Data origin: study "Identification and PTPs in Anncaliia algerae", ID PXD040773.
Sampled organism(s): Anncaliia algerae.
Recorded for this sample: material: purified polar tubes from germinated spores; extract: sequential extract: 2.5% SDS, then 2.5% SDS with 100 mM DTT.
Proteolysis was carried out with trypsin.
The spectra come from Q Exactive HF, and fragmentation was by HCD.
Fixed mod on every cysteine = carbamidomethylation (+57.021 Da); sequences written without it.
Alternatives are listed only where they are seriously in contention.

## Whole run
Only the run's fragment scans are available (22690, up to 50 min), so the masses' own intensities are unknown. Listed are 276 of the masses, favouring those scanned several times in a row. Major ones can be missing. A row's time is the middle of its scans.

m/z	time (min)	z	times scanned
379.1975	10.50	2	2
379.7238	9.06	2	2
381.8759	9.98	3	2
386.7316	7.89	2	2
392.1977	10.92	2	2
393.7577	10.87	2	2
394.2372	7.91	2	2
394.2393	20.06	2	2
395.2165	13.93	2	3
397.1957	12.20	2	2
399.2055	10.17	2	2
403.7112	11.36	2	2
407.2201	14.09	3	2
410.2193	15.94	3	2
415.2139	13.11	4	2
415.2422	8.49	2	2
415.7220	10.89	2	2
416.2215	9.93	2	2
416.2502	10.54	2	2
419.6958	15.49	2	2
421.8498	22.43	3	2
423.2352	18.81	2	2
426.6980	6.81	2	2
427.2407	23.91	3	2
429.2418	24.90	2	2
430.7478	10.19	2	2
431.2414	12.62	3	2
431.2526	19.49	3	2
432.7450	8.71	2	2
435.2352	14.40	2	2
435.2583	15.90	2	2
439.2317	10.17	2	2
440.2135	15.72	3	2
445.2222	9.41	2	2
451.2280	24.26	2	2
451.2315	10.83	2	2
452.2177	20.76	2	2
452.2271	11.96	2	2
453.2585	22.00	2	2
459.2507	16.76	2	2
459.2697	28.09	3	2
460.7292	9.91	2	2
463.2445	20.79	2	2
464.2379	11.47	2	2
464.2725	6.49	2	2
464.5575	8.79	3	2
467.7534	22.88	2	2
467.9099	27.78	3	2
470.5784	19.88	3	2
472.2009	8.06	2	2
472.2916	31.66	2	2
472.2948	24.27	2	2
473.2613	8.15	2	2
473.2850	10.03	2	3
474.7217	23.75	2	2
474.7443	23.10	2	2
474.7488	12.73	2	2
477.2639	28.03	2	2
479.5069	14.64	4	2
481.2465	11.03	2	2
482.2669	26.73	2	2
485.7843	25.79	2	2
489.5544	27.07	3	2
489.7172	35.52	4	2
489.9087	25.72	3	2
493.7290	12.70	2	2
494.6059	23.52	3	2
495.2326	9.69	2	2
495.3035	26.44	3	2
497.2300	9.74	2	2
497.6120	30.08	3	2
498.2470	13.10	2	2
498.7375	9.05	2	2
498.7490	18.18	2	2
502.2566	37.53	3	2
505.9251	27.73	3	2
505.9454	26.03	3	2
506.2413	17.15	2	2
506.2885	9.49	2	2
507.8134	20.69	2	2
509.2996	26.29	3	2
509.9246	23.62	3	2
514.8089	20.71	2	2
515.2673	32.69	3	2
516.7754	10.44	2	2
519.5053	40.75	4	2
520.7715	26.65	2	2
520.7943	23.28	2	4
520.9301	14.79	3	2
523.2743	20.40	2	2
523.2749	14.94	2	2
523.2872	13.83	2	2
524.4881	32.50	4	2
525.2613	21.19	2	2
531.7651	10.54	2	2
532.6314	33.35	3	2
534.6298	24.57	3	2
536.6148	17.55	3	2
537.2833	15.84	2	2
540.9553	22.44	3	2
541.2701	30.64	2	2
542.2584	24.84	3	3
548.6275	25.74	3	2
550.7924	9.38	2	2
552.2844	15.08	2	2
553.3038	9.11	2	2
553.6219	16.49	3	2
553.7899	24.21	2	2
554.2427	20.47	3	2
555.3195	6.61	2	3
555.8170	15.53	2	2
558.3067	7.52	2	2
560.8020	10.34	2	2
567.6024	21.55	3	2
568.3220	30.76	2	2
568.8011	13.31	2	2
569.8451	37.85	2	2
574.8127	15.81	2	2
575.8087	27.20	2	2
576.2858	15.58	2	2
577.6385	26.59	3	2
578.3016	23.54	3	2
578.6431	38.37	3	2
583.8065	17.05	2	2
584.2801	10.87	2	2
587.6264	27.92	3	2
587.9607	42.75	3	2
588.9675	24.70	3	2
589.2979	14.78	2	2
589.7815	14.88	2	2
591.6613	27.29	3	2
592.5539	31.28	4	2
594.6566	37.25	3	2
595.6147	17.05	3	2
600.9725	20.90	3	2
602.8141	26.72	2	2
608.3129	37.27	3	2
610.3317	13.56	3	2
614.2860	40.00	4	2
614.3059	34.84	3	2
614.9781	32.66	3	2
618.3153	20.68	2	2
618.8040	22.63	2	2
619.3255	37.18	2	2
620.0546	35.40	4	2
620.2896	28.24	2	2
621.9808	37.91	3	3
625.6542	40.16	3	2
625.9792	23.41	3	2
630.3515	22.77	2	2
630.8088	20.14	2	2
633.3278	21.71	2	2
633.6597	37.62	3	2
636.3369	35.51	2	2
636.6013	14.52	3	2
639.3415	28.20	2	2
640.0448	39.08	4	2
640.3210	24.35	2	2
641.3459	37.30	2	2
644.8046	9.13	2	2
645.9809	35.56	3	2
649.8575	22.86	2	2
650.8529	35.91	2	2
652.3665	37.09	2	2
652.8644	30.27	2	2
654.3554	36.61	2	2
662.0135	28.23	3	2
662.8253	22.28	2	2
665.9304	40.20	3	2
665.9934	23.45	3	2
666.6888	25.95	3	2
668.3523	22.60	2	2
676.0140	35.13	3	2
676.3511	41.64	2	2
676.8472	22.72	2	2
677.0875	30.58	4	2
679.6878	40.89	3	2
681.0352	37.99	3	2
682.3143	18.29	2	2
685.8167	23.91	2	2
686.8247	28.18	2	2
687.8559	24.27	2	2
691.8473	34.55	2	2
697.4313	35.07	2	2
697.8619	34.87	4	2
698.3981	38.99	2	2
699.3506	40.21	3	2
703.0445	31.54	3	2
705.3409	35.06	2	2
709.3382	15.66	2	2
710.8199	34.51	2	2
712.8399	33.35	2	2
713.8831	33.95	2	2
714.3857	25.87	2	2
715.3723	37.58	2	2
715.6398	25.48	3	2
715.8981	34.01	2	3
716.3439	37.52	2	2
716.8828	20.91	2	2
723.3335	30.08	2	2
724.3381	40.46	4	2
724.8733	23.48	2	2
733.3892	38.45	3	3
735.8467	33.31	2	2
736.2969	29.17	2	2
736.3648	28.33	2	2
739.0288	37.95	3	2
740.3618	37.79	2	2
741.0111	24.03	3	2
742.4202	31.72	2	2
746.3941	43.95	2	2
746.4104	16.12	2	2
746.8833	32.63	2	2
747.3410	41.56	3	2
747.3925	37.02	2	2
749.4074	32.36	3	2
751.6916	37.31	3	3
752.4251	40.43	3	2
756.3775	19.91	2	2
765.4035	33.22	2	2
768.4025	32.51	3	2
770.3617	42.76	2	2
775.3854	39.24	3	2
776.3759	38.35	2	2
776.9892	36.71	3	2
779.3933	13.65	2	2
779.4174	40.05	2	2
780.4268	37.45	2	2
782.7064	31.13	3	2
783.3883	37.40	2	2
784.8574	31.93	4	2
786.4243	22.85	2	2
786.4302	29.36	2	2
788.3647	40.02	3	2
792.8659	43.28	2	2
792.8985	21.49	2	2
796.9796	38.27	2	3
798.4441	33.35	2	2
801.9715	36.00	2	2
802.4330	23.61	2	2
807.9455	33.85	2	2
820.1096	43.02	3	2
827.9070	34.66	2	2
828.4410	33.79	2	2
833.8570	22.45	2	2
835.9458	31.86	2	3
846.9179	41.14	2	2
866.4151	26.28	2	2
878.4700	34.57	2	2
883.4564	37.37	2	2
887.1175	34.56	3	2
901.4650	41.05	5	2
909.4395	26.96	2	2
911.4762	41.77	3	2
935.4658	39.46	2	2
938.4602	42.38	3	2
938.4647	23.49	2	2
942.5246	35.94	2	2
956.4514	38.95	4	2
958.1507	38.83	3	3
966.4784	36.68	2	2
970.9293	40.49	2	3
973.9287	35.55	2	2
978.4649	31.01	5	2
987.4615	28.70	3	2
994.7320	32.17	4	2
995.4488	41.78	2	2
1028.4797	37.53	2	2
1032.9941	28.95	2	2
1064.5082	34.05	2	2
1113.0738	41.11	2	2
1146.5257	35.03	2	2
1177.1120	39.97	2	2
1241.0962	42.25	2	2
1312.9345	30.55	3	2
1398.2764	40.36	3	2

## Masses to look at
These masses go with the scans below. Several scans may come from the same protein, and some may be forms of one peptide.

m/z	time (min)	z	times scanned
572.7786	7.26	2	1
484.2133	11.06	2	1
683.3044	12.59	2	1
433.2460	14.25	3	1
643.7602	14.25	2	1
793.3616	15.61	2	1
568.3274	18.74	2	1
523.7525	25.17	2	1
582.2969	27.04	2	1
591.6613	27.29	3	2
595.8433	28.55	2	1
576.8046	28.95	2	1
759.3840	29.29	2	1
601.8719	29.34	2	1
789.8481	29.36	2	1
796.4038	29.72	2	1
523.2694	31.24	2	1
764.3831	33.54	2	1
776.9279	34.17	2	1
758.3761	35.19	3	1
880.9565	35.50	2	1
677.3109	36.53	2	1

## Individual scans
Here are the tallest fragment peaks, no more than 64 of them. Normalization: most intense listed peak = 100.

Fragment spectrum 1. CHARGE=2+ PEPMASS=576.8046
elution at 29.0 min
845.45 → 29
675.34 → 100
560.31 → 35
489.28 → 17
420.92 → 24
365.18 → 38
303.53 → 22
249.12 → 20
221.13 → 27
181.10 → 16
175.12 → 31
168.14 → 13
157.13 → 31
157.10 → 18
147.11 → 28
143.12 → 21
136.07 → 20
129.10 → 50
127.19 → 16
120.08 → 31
Top hit: (-17.03)-QPVGIDASNLR (0.99)
Source protein: Ribosomal protein L24 (H312_03322, A0A059EX28)
Ion assignments:
internal VG-CO: 129.10
internal VG: 157.10
y1: 175.12
a2: 181.10
b4: 365.18
y4: 489.28
y5: 560.31
y6: 675.34
y8: 845.45

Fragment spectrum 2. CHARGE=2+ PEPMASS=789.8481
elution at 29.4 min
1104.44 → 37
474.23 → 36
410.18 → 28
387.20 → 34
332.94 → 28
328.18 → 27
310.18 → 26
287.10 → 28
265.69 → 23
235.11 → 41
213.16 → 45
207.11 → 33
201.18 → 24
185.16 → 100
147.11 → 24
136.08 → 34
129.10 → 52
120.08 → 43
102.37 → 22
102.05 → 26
Top hit: VLDFGCSYYSPDR (0.90)
Source protein: Serine/threonine protein kinase (H312_00807, A0A059F3T2)
Ion assignments:
F immonium: 120.08
Y immonium: 136.08
a2: 185.16
b2: 213.16
b3-H2O: 310.18
b3: 328.18
y3: 387.20
y4: 474.23
y9: 1104.44

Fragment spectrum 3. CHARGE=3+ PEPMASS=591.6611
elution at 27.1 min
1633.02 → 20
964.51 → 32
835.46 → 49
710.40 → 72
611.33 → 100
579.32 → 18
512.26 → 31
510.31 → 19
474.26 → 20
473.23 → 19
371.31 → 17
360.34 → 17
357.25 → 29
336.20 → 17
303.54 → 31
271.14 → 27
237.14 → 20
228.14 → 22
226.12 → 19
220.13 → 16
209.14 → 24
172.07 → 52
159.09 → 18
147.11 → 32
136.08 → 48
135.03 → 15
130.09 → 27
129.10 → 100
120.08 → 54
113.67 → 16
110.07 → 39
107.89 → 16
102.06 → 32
Top hit: HVVFGAVVEGFENIKK (0.90)
Source protein: Peptidyl-prolyl cis-trans isomerase (H312_02792, A0A059EY03)
Ion assignments:
E immonium: 102.06
H immonium: 110.07
F immonium: 120.08
y1-H2O: 129.10
y1-NH3: 130.09
y1: 147.11
a2: 209.14
internal NI: 228.14
b2: 237.14
b3: 336.20
b6: 611.33
b7: 710.40
y7: 835.46
y8: 964.51

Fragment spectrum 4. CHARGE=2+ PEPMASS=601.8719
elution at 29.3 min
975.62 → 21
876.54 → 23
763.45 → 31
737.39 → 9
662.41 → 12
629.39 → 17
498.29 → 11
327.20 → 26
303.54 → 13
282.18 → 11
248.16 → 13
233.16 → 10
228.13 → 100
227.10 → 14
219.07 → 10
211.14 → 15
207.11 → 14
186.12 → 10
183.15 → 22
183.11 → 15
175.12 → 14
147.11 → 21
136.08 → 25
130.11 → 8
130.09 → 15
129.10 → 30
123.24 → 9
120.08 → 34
Top hit: INVLTTSLLTK (0.99)
Source protein: Uncharacterized protein (H312_01878, A0A059F0M3)
Ion assignments:
y1-H2O: 129.10
y1-NH3: 130.09
y1: 147.11
b2: 228.13
y2: 248.16
b3: 327.20
y6: 662.41
y7: 763.45
y8: 876.54
y9: 975.62

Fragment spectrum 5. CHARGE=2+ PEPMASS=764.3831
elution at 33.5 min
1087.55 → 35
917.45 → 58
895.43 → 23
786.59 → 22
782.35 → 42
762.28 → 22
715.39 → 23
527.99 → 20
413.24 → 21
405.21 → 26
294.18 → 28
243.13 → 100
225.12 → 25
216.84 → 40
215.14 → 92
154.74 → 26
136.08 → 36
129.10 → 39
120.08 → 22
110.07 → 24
Top hit: ELIYNLTEEEFK (0.90)
Source protein: Serine/threonine protein kinase (H312_00807, A0A059F3T2)
Ion assignments:
F immonium: 120.08
y1-H2O: 129.10
Y immonium: 136.08
a2: 215.14
b2-H2O: 225.12
b2: 243.13
y2: 294.18
y3-H2O: 405.21
y6: 782.35
y7: 895.43
b9-H2O: 1087.55

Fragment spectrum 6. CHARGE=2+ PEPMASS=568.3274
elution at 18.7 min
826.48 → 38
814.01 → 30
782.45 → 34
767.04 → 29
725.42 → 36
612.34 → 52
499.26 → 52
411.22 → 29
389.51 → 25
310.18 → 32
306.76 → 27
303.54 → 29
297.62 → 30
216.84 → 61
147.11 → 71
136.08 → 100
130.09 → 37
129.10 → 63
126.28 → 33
Top hit: RINDILTYK (0.99)
Source protein: Uncharacterized protein (H312_00597, A0A059F4M8)
Ion assignments:
y1-H2O: 129.10
y1-NH3: 130.09
Y immonium: 136.08
y1: 147.11
y2: 310.18
y3: 411.22
b4: 499.26
b5: 612.34
b6: 725.42
b7: 826.48

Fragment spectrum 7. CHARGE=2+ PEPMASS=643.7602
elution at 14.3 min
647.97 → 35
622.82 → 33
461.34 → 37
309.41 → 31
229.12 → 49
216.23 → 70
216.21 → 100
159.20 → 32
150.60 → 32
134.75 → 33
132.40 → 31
Top hit: IDEFCM(+15.99)ENGR (0.60) or none of these (0.40)
Source protein: Ribosomal protein L24 (H312_03322, A0A059EX28), if the peptide is right
Ion assignments:
b2: 229.12

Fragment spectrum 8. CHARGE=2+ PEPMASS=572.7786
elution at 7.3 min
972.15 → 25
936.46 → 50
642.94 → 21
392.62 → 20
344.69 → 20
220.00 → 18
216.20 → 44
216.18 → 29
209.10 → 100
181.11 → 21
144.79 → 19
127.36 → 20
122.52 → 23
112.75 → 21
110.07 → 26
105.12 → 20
Top hit: AHFTANQAER (0.60) or none of these (0.40)
Source protein: Ribosomal protein L24 (H312_03322, A0A059EX28), if the peptide is right
Ion assignments:
H immonium: 110.07
a2: 181.11
b2: 209.10
y8: 936.46

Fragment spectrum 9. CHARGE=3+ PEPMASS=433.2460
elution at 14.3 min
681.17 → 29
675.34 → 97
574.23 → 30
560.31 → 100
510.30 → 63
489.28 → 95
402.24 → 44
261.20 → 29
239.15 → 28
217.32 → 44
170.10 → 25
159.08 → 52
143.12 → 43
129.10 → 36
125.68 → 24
Relative to scan 1, this peptide measures about 145.12 Da heavier. The peaks in common include scan 1's y4, y5 and y6. Moved by the same mass: that scan's b4 to 510.30 (b5 here).
Top hit: KQPVGIDASNLR (0.90)
Source protein: Ribosomal protein L24 (H312_03322, A0A059EX28)
Ion assignments:
internal AS: 159.08
b2-H2O: 239.15
y3: 402.24
y4: 489.28
b5: 510.30
y5: 560.31
y6: 675.34

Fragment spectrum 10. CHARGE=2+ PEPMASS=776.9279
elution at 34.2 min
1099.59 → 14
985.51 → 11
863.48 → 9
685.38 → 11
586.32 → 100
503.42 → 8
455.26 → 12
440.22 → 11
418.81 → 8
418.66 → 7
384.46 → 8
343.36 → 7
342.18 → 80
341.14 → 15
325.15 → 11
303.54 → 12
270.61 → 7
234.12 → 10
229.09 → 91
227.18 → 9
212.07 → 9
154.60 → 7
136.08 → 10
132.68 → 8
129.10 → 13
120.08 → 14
Top hit: NNLLINWVPENVK (0.99)
Source protein: Probable isoleucine--tRNA ligase, cytoplasmic (H312_02339, A0A059EZS8)
Ion assignments:
y1-H2O: 129.10
b2-NH3: 212.07
internal LL: 227.18
b2: 229.09
b3-NH3: 325.15
internal PEN: 341.14
b3: 342.18
internal VPEN: 440.22
b4: 455.26
y5: 586.32
y6: 685.38
y8: 985.51

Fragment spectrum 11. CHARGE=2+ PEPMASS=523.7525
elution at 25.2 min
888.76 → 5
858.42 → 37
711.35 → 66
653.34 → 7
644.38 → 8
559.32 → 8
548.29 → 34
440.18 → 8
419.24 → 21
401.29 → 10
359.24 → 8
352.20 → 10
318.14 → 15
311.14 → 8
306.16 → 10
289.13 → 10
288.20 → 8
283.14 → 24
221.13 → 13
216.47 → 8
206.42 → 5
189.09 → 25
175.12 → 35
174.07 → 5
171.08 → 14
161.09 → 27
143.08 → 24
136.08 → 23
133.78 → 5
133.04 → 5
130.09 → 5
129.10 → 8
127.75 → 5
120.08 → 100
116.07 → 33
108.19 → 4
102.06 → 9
Top hit: STFYEIMR (0.99)
Source protein: Uncharacterized protein (H312_01377, A0A059F217)
Ion assignments:
E immonium: 102.06
F immonium: 120.08
Y immonium: 136.08
a2: 161.09
b2-H2O: 171.08
y1: 175.12
b2: 189.09
internal FY-CO: 283.14
y2-NH3: 289.13
y2: 306.16
internal FY: 311.14
b3-H2O: 318.14
y3: 419.24
internal FYE: 440.18
y4: 548.29
y5: 711.35
y6: 858.42

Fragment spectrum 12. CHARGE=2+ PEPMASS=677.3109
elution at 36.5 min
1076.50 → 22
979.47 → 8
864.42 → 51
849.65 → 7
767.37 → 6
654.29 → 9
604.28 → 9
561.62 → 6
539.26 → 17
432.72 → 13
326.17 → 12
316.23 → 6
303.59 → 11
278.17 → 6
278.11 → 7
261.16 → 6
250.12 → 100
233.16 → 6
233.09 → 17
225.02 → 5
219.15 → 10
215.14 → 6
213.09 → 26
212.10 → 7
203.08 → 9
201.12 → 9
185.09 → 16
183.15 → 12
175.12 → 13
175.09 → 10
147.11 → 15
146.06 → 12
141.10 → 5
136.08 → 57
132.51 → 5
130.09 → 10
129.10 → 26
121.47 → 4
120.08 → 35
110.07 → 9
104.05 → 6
Top hit: NYPDPLDMFNK (0.99)
Source protein: Probable isoleucine--tRNA ligase, cytoplasmic (H312_02339, A0A059EZS8)
Ion assignments:
M immonium: 104.05
F immonium: 120.08
y1-H2O: 129.10
y1-NH3: 130.09
Y immonium: 136.08
y1: 147.11
internal PD-CO: 185.09
internal PD: 213.09
a2: 250.12
y2: 261.16
b2: 278.11
internal DPL: 326.17
y7++: 432.72
y4: 539.26
y5: 654.29
y6: 767.37
y7: 864.42
y8: 979.47
y9: 1076.50

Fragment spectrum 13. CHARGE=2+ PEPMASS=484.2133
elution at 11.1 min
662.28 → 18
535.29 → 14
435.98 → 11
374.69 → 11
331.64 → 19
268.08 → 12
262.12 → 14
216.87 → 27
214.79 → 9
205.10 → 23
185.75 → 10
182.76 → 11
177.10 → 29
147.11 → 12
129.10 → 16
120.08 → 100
Top hit: GFTPEECK (0.90)
Source protein: 60S ribosomal protein L13 (H312_00485, A0A059F406)
Ion assignments:
F immonium: 120.08
y1-H2O: 129.10
y1: 147.11
a2: 177.10
b2: 205.10
y5++: 331.64
y5: 662.28

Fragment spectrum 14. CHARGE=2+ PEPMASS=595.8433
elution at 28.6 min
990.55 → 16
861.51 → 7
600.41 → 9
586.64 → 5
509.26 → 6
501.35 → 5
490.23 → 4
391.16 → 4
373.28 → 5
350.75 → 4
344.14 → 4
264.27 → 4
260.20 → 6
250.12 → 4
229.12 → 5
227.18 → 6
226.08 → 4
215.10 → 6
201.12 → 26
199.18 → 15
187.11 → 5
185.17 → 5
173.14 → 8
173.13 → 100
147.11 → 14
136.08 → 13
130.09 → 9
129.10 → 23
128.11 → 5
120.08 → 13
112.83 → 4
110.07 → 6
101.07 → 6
Top hit: TVENFVQIIK (0.99)
Source protein: Peptidyl-prolyl cis-trans isomerase (H312_02792, A0A059EY03)
Ion assignments:
Q immonium: 101.07
F immonium: 120.08
y1-H2O: 129.10
y1-NH3: 130.09
y1: 147.11
a2: 173.13
internal II-CO: 199.18
b2: 201.12
internal II: 227.18
internal VE: 229.12
y2: 260.20
y3: 373.28
internal ENF: 391.16
internal VENF: 490.23
y4: 501.35
y5: 600.41
y7: 861.51
y8: 990.55

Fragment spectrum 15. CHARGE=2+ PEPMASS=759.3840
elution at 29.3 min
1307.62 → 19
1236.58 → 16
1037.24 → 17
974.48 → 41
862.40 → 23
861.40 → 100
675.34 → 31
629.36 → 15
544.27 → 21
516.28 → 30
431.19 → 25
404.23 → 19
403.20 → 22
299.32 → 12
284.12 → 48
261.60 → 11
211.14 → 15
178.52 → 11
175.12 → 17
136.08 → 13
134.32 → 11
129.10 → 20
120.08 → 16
Top hit: LPADFIGEGVDQTR (0.99)
Source protein: Probable isoleucine--tRNA ligase, cytoplasmic (H312_02339, A0A059EZS8)
Ion assignments:
F immonium: 120.08
y1: 175.12
b2: 211.14
internal PAD: 284.12
y3: 404.23
internal PADF: 431.19
a5: 516.28
b5: 544.27
y6: 675.34
y8: 861.40
y9: 974.48
y11: 1236.58
y12: 1307.62

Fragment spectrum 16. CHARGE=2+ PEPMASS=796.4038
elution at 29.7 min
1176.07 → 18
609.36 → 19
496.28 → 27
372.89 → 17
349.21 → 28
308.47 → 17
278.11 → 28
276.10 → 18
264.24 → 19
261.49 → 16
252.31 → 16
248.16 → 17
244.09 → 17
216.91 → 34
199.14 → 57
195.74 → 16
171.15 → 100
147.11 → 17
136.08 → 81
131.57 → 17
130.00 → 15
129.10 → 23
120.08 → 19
Top hit: VVYNEYTNLFTTK (0.99)
Source protein: Ricin B lectin domain-containing protein (H312_01328, A0A059F230)
Ion assignments:
F immonium: 120.08
y1-H2O: 129.10
Y immonium: 136.08
y1: 147.11
a2: 171.15
b2: 199.14
internal NE: 244.09
y2: 248.16
internal YN: 278.11
y3: 349.21
y4: 496.28
y5: 609.36

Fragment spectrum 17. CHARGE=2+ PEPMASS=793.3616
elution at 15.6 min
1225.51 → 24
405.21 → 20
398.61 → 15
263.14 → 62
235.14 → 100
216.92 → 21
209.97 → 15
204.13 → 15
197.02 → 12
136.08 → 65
Top hit: VYVDSCENTLSNGK (0.60) or none of these (0.40)
Source protein: Ribosomal protein L24 (H312_03322, A0A059EX28), if the peptide is right
Ion assignments:
Y immonium: 136.08
y2: 204.13
a2: 235.14
b2: 263.14
y4: 405.21

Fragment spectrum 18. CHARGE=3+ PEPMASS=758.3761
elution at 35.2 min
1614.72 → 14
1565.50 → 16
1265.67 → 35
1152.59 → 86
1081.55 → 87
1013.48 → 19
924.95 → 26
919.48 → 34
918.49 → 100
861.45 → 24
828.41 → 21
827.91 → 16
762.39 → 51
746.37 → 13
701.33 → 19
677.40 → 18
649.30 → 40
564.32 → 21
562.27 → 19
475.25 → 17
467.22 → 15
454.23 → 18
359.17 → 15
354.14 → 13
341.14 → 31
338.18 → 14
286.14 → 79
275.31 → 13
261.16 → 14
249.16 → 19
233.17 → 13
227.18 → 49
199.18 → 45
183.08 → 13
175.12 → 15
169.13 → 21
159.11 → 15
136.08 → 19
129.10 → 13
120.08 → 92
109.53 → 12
Top hit: GDLFSVGSGSTIAYGVLSSHYR (0.99)
Source protein: Proteasome subunit beta (H312_01437, A0A059F1U6)
Ion assignments:
F immonium: 120.08
Y immonium: 136.08
y1: 175.12
internal LF-CO: 233.17
internal LF: 261.16
b3: 286.14
y2: 338.18
y3: 475.25
y4: 562.27
y5: 649.30
y6: 762.39
y16++: 827.91
y16++ iso1: 828.41
y7: 861.45
y8: 918.49
y9: 1081.55
y10: 1152.59
y11: 1265.67

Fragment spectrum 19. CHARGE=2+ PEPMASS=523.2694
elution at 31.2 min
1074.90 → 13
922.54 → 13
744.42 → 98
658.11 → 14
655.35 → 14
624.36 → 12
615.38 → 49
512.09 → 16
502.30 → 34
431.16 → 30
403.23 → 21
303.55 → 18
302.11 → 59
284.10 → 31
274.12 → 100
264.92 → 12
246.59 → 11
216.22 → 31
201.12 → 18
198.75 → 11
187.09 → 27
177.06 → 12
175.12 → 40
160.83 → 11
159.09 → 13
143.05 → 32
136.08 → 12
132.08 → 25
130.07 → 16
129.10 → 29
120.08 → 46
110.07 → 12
Top hit: DWEIVVER (0.99)
Source protein: Probable isoleucine--tRNA ligase, cytoplasmic (H312_02339, A0A059EZS8)
Ion assignments:
W immonium: 159.09
y1: 175.12
a2: 274.12
b2-H2O: 284.10
b2: 302.11
y3: 403.23
b3: 431.16
y4: 502.30
y5: 615.38
y6: 744.42

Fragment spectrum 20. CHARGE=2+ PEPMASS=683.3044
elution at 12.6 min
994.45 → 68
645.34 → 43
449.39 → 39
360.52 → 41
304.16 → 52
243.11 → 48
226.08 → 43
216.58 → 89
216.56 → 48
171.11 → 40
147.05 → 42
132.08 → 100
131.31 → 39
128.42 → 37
Top hit: NQESFDQNVER (0.90)
Source protein: 60S ribosomal protein L13 (H312_00485, A0A059F406)
Ion assignments:
b2-NH3: 226.08
b2: 243.11
y2: 304.16
y5: 645.34
y8: 994.45

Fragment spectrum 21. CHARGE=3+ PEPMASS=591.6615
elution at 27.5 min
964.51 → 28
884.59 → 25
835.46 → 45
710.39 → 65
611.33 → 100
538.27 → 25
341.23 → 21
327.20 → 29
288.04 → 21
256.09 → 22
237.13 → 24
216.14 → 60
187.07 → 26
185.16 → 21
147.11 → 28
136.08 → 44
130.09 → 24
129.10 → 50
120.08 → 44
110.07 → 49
The same precursor as scan 3 and at about the same time. Shared peaks include that scan's b2, b6, b7, y1, y7 and y8.
Top hit: HVVFGAVVEGFENIKK (0.90)
Source protein: Peptidyl-prolyl cis-trans isomerase (H312_02792, A0A059EY03)
Ion assignments:
H immonium: 110.07
F immonium: 120.08
y1-H2O: 129.10
y1-NH3: 130.09
y1: 147.11
internal EG: 187.07
b2: 237.13
internal GAVV: 327.20
b6: 611.33
b7: 710.39
y7: 835.46
y8: 964.51

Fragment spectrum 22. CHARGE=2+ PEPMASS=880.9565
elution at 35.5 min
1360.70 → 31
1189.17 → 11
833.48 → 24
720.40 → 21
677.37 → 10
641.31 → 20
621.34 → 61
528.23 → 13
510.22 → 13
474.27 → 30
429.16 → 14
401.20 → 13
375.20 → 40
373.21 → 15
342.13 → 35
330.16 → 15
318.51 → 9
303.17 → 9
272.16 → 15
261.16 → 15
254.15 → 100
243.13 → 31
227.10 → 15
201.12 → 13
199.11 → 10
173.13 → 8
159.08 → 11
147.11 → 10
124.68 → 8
Top hit: ASLEPEDSVLVFVNNK (0.99)
Source protein: Probable isoleucine--tRNA ligase, cytoplasmic (H312_02339, A0A059EZS8)
Ion assignments:
y1: 147.11
b2: 159.08
internal SL-CO: 173.13
internal EP-CO: 199.11
internal SL: 201.12
internal EP: 227.10
internal LE: 243.13
b3-H2O: 254.15
y2: 261.16
b3: 272.16
internal SLE: 330.16
internal PED: 342.13
a4: 373.21
y3: 375.20
b4: 401.20
internal PEDS: 429.16
y4: 474.27
internal PEDSV: 528.23
y5: 621.34
internal PEDSVL: 641.31
y6: 720.40
y7: 833.48
y12: 1360.70

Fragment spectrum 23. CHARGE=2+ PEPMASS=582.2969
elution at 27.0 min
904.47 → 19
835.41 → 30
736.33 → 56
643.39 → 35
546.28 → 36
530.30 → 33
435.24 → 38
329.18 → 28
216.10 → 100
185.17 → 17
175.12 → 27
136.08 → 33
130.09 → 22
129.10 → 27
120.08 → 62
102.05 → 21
Top hit: TNLVWDYPR (0.99)
Source protein: Ricin B lectin domain-containing protein (H312_01328, A0A059F230)
Ion assignments:
Y immonium: 136.08
y1: 175.12
b2: 216.10
b3: 329.18
y3: 435.24
y5: 736.33
y6: 835.41

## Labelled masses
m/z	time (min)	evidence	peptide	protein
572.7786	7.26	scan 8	AHFTANQAER (uncertain)	Ribosomal protein L24 (A0A059EX28), if the peptide is right
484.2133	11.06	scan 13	GFTPEECK	60S ribosomal protein L13 (A0A059F406)
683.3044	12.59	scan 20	NQESFDQNVER	60S ribosomal protein L13 (A0A059F406)
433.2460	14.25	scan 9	KQPVGIDASNLR	Ribosomal protein L24 (A0A059EX28)
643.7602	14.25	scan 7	IDEFCM(+15.99)ENGR (uncertain)	Ribosomal protein L24 (A0A059EX28), if the peptide is right
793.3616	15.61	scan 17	VYVDSCENTLSNGK (uncertain)	Ribosomal protein L24 (A0A059EX28), if the peptide is right
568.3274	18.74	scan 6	RINDILTYK	Uncharacterized protein (A0A059F4M8)
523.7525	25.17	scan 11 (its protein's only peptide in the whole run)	STFYEIMR	Uncharacterized protein (A0A059F217) (rests on one peptide)
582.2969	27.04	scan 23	TNLVWDYPR	Ricin B lectin domain-containing protein (A0A059F230)
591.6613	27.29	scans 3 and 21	HVVFGAVVEGFENIKK	Peptidyl-prolyl cis-trans isomerase (A0A059EY03)
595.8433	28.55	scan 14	TVENFVQIIK	Peptidyl-prolyl cis-trans isomerase (A0A059EY03)
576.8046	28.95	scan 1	(-17.03)-QPVGIDASNLR	Ribosomal protein L24 (A0A059EX28)
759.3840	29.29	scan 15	LPADFIGEGVDQTR	Probable isoleucine--tRNA ligase, cytoplasmic (A0A059EZS8)
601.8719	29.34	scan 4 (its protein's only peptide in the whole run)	INVLTTSLLTK	Uncharacterized protein (A0A059F0M3) (rests on one peptide)
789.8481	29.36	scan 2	VLDFGCSYYSPDR	Serine/threonine protein kinase (A0A059F3T2)
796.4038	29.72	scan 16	VVYNEYTNLFTTK	Ricin B lectin domain-containing protein (A0A059F230)
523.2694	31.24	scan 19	DWEIVVER	Probable isoleucine--tRNA ligase, cytoplasmic (A0A059EZS8)
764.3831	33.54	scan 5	ELIYNLTEEEFK	Serine/threonine protein kinase (A0A059F3T2)
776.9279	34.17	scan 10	NNLLINWVPENVK	Probable isoleucine--tRNA ligase, cytoplasmic (A0A059EZS8)
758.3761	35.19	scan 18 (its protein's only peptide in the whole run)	GDLFSVGSGSTIAYGVLSSHYR	Proteasome subunit beta (A0A059F1U6) (rests on one peptide)
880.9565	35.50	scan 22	ASLEPEDSVLVFVNNK	Probable isoleucine--tRNA ligase, cytoplasmic (A0A059EZS8)
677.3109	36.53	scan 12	NYPDPLDMFNK	Probable isoleucine--tRNA ligase, cytoplasmic (A0A059EZS8)

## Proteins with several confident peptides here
- Scans 1 and 9: 2 peptides of Ribosomal protein L24 (H312_03322, A0A059EX28). These scans cover residues 93-104 of its 133 residues. Scans 7, 8 and 17 may belong here too.
- Scans 2 and 5: 2 peptides of Serine/threonine protein kinase (H312_00807, A0A059F3T2). These scans cover residues 154-166 and 268-279 of its 279 residues.
- Scans 3, 14 and 21: 2 peptides of Peptidyl-prolyl cis-trans isomerase (H312_02792, A0A059EY03). These scans cover residues 34-43 and 131-146 of its 187 residues.
- Scans 10, 12, 15, 19 and 22: 5 peptides of Probable isoleucine--tRNA ligase, cytoplasmic (H312_02339, A0A059EZS8). These scans cover residues 126-133, 424-436, 538-551, 593-603 and 940-955 of its 998 residues.
- Scans 13 and 20: 2 peptides of 60S ribosomal protein L13 (H312_00485, A0A059F406). These scans cover residues 71-78 and 102-112 of its 163 residues.
- Scans 16 and 23: 2 peptides of Ricin B lectin domain-containing protein (H312_01328, A0A059F230). These scans cover residues 59-67 and 106-118 of its 202 residues.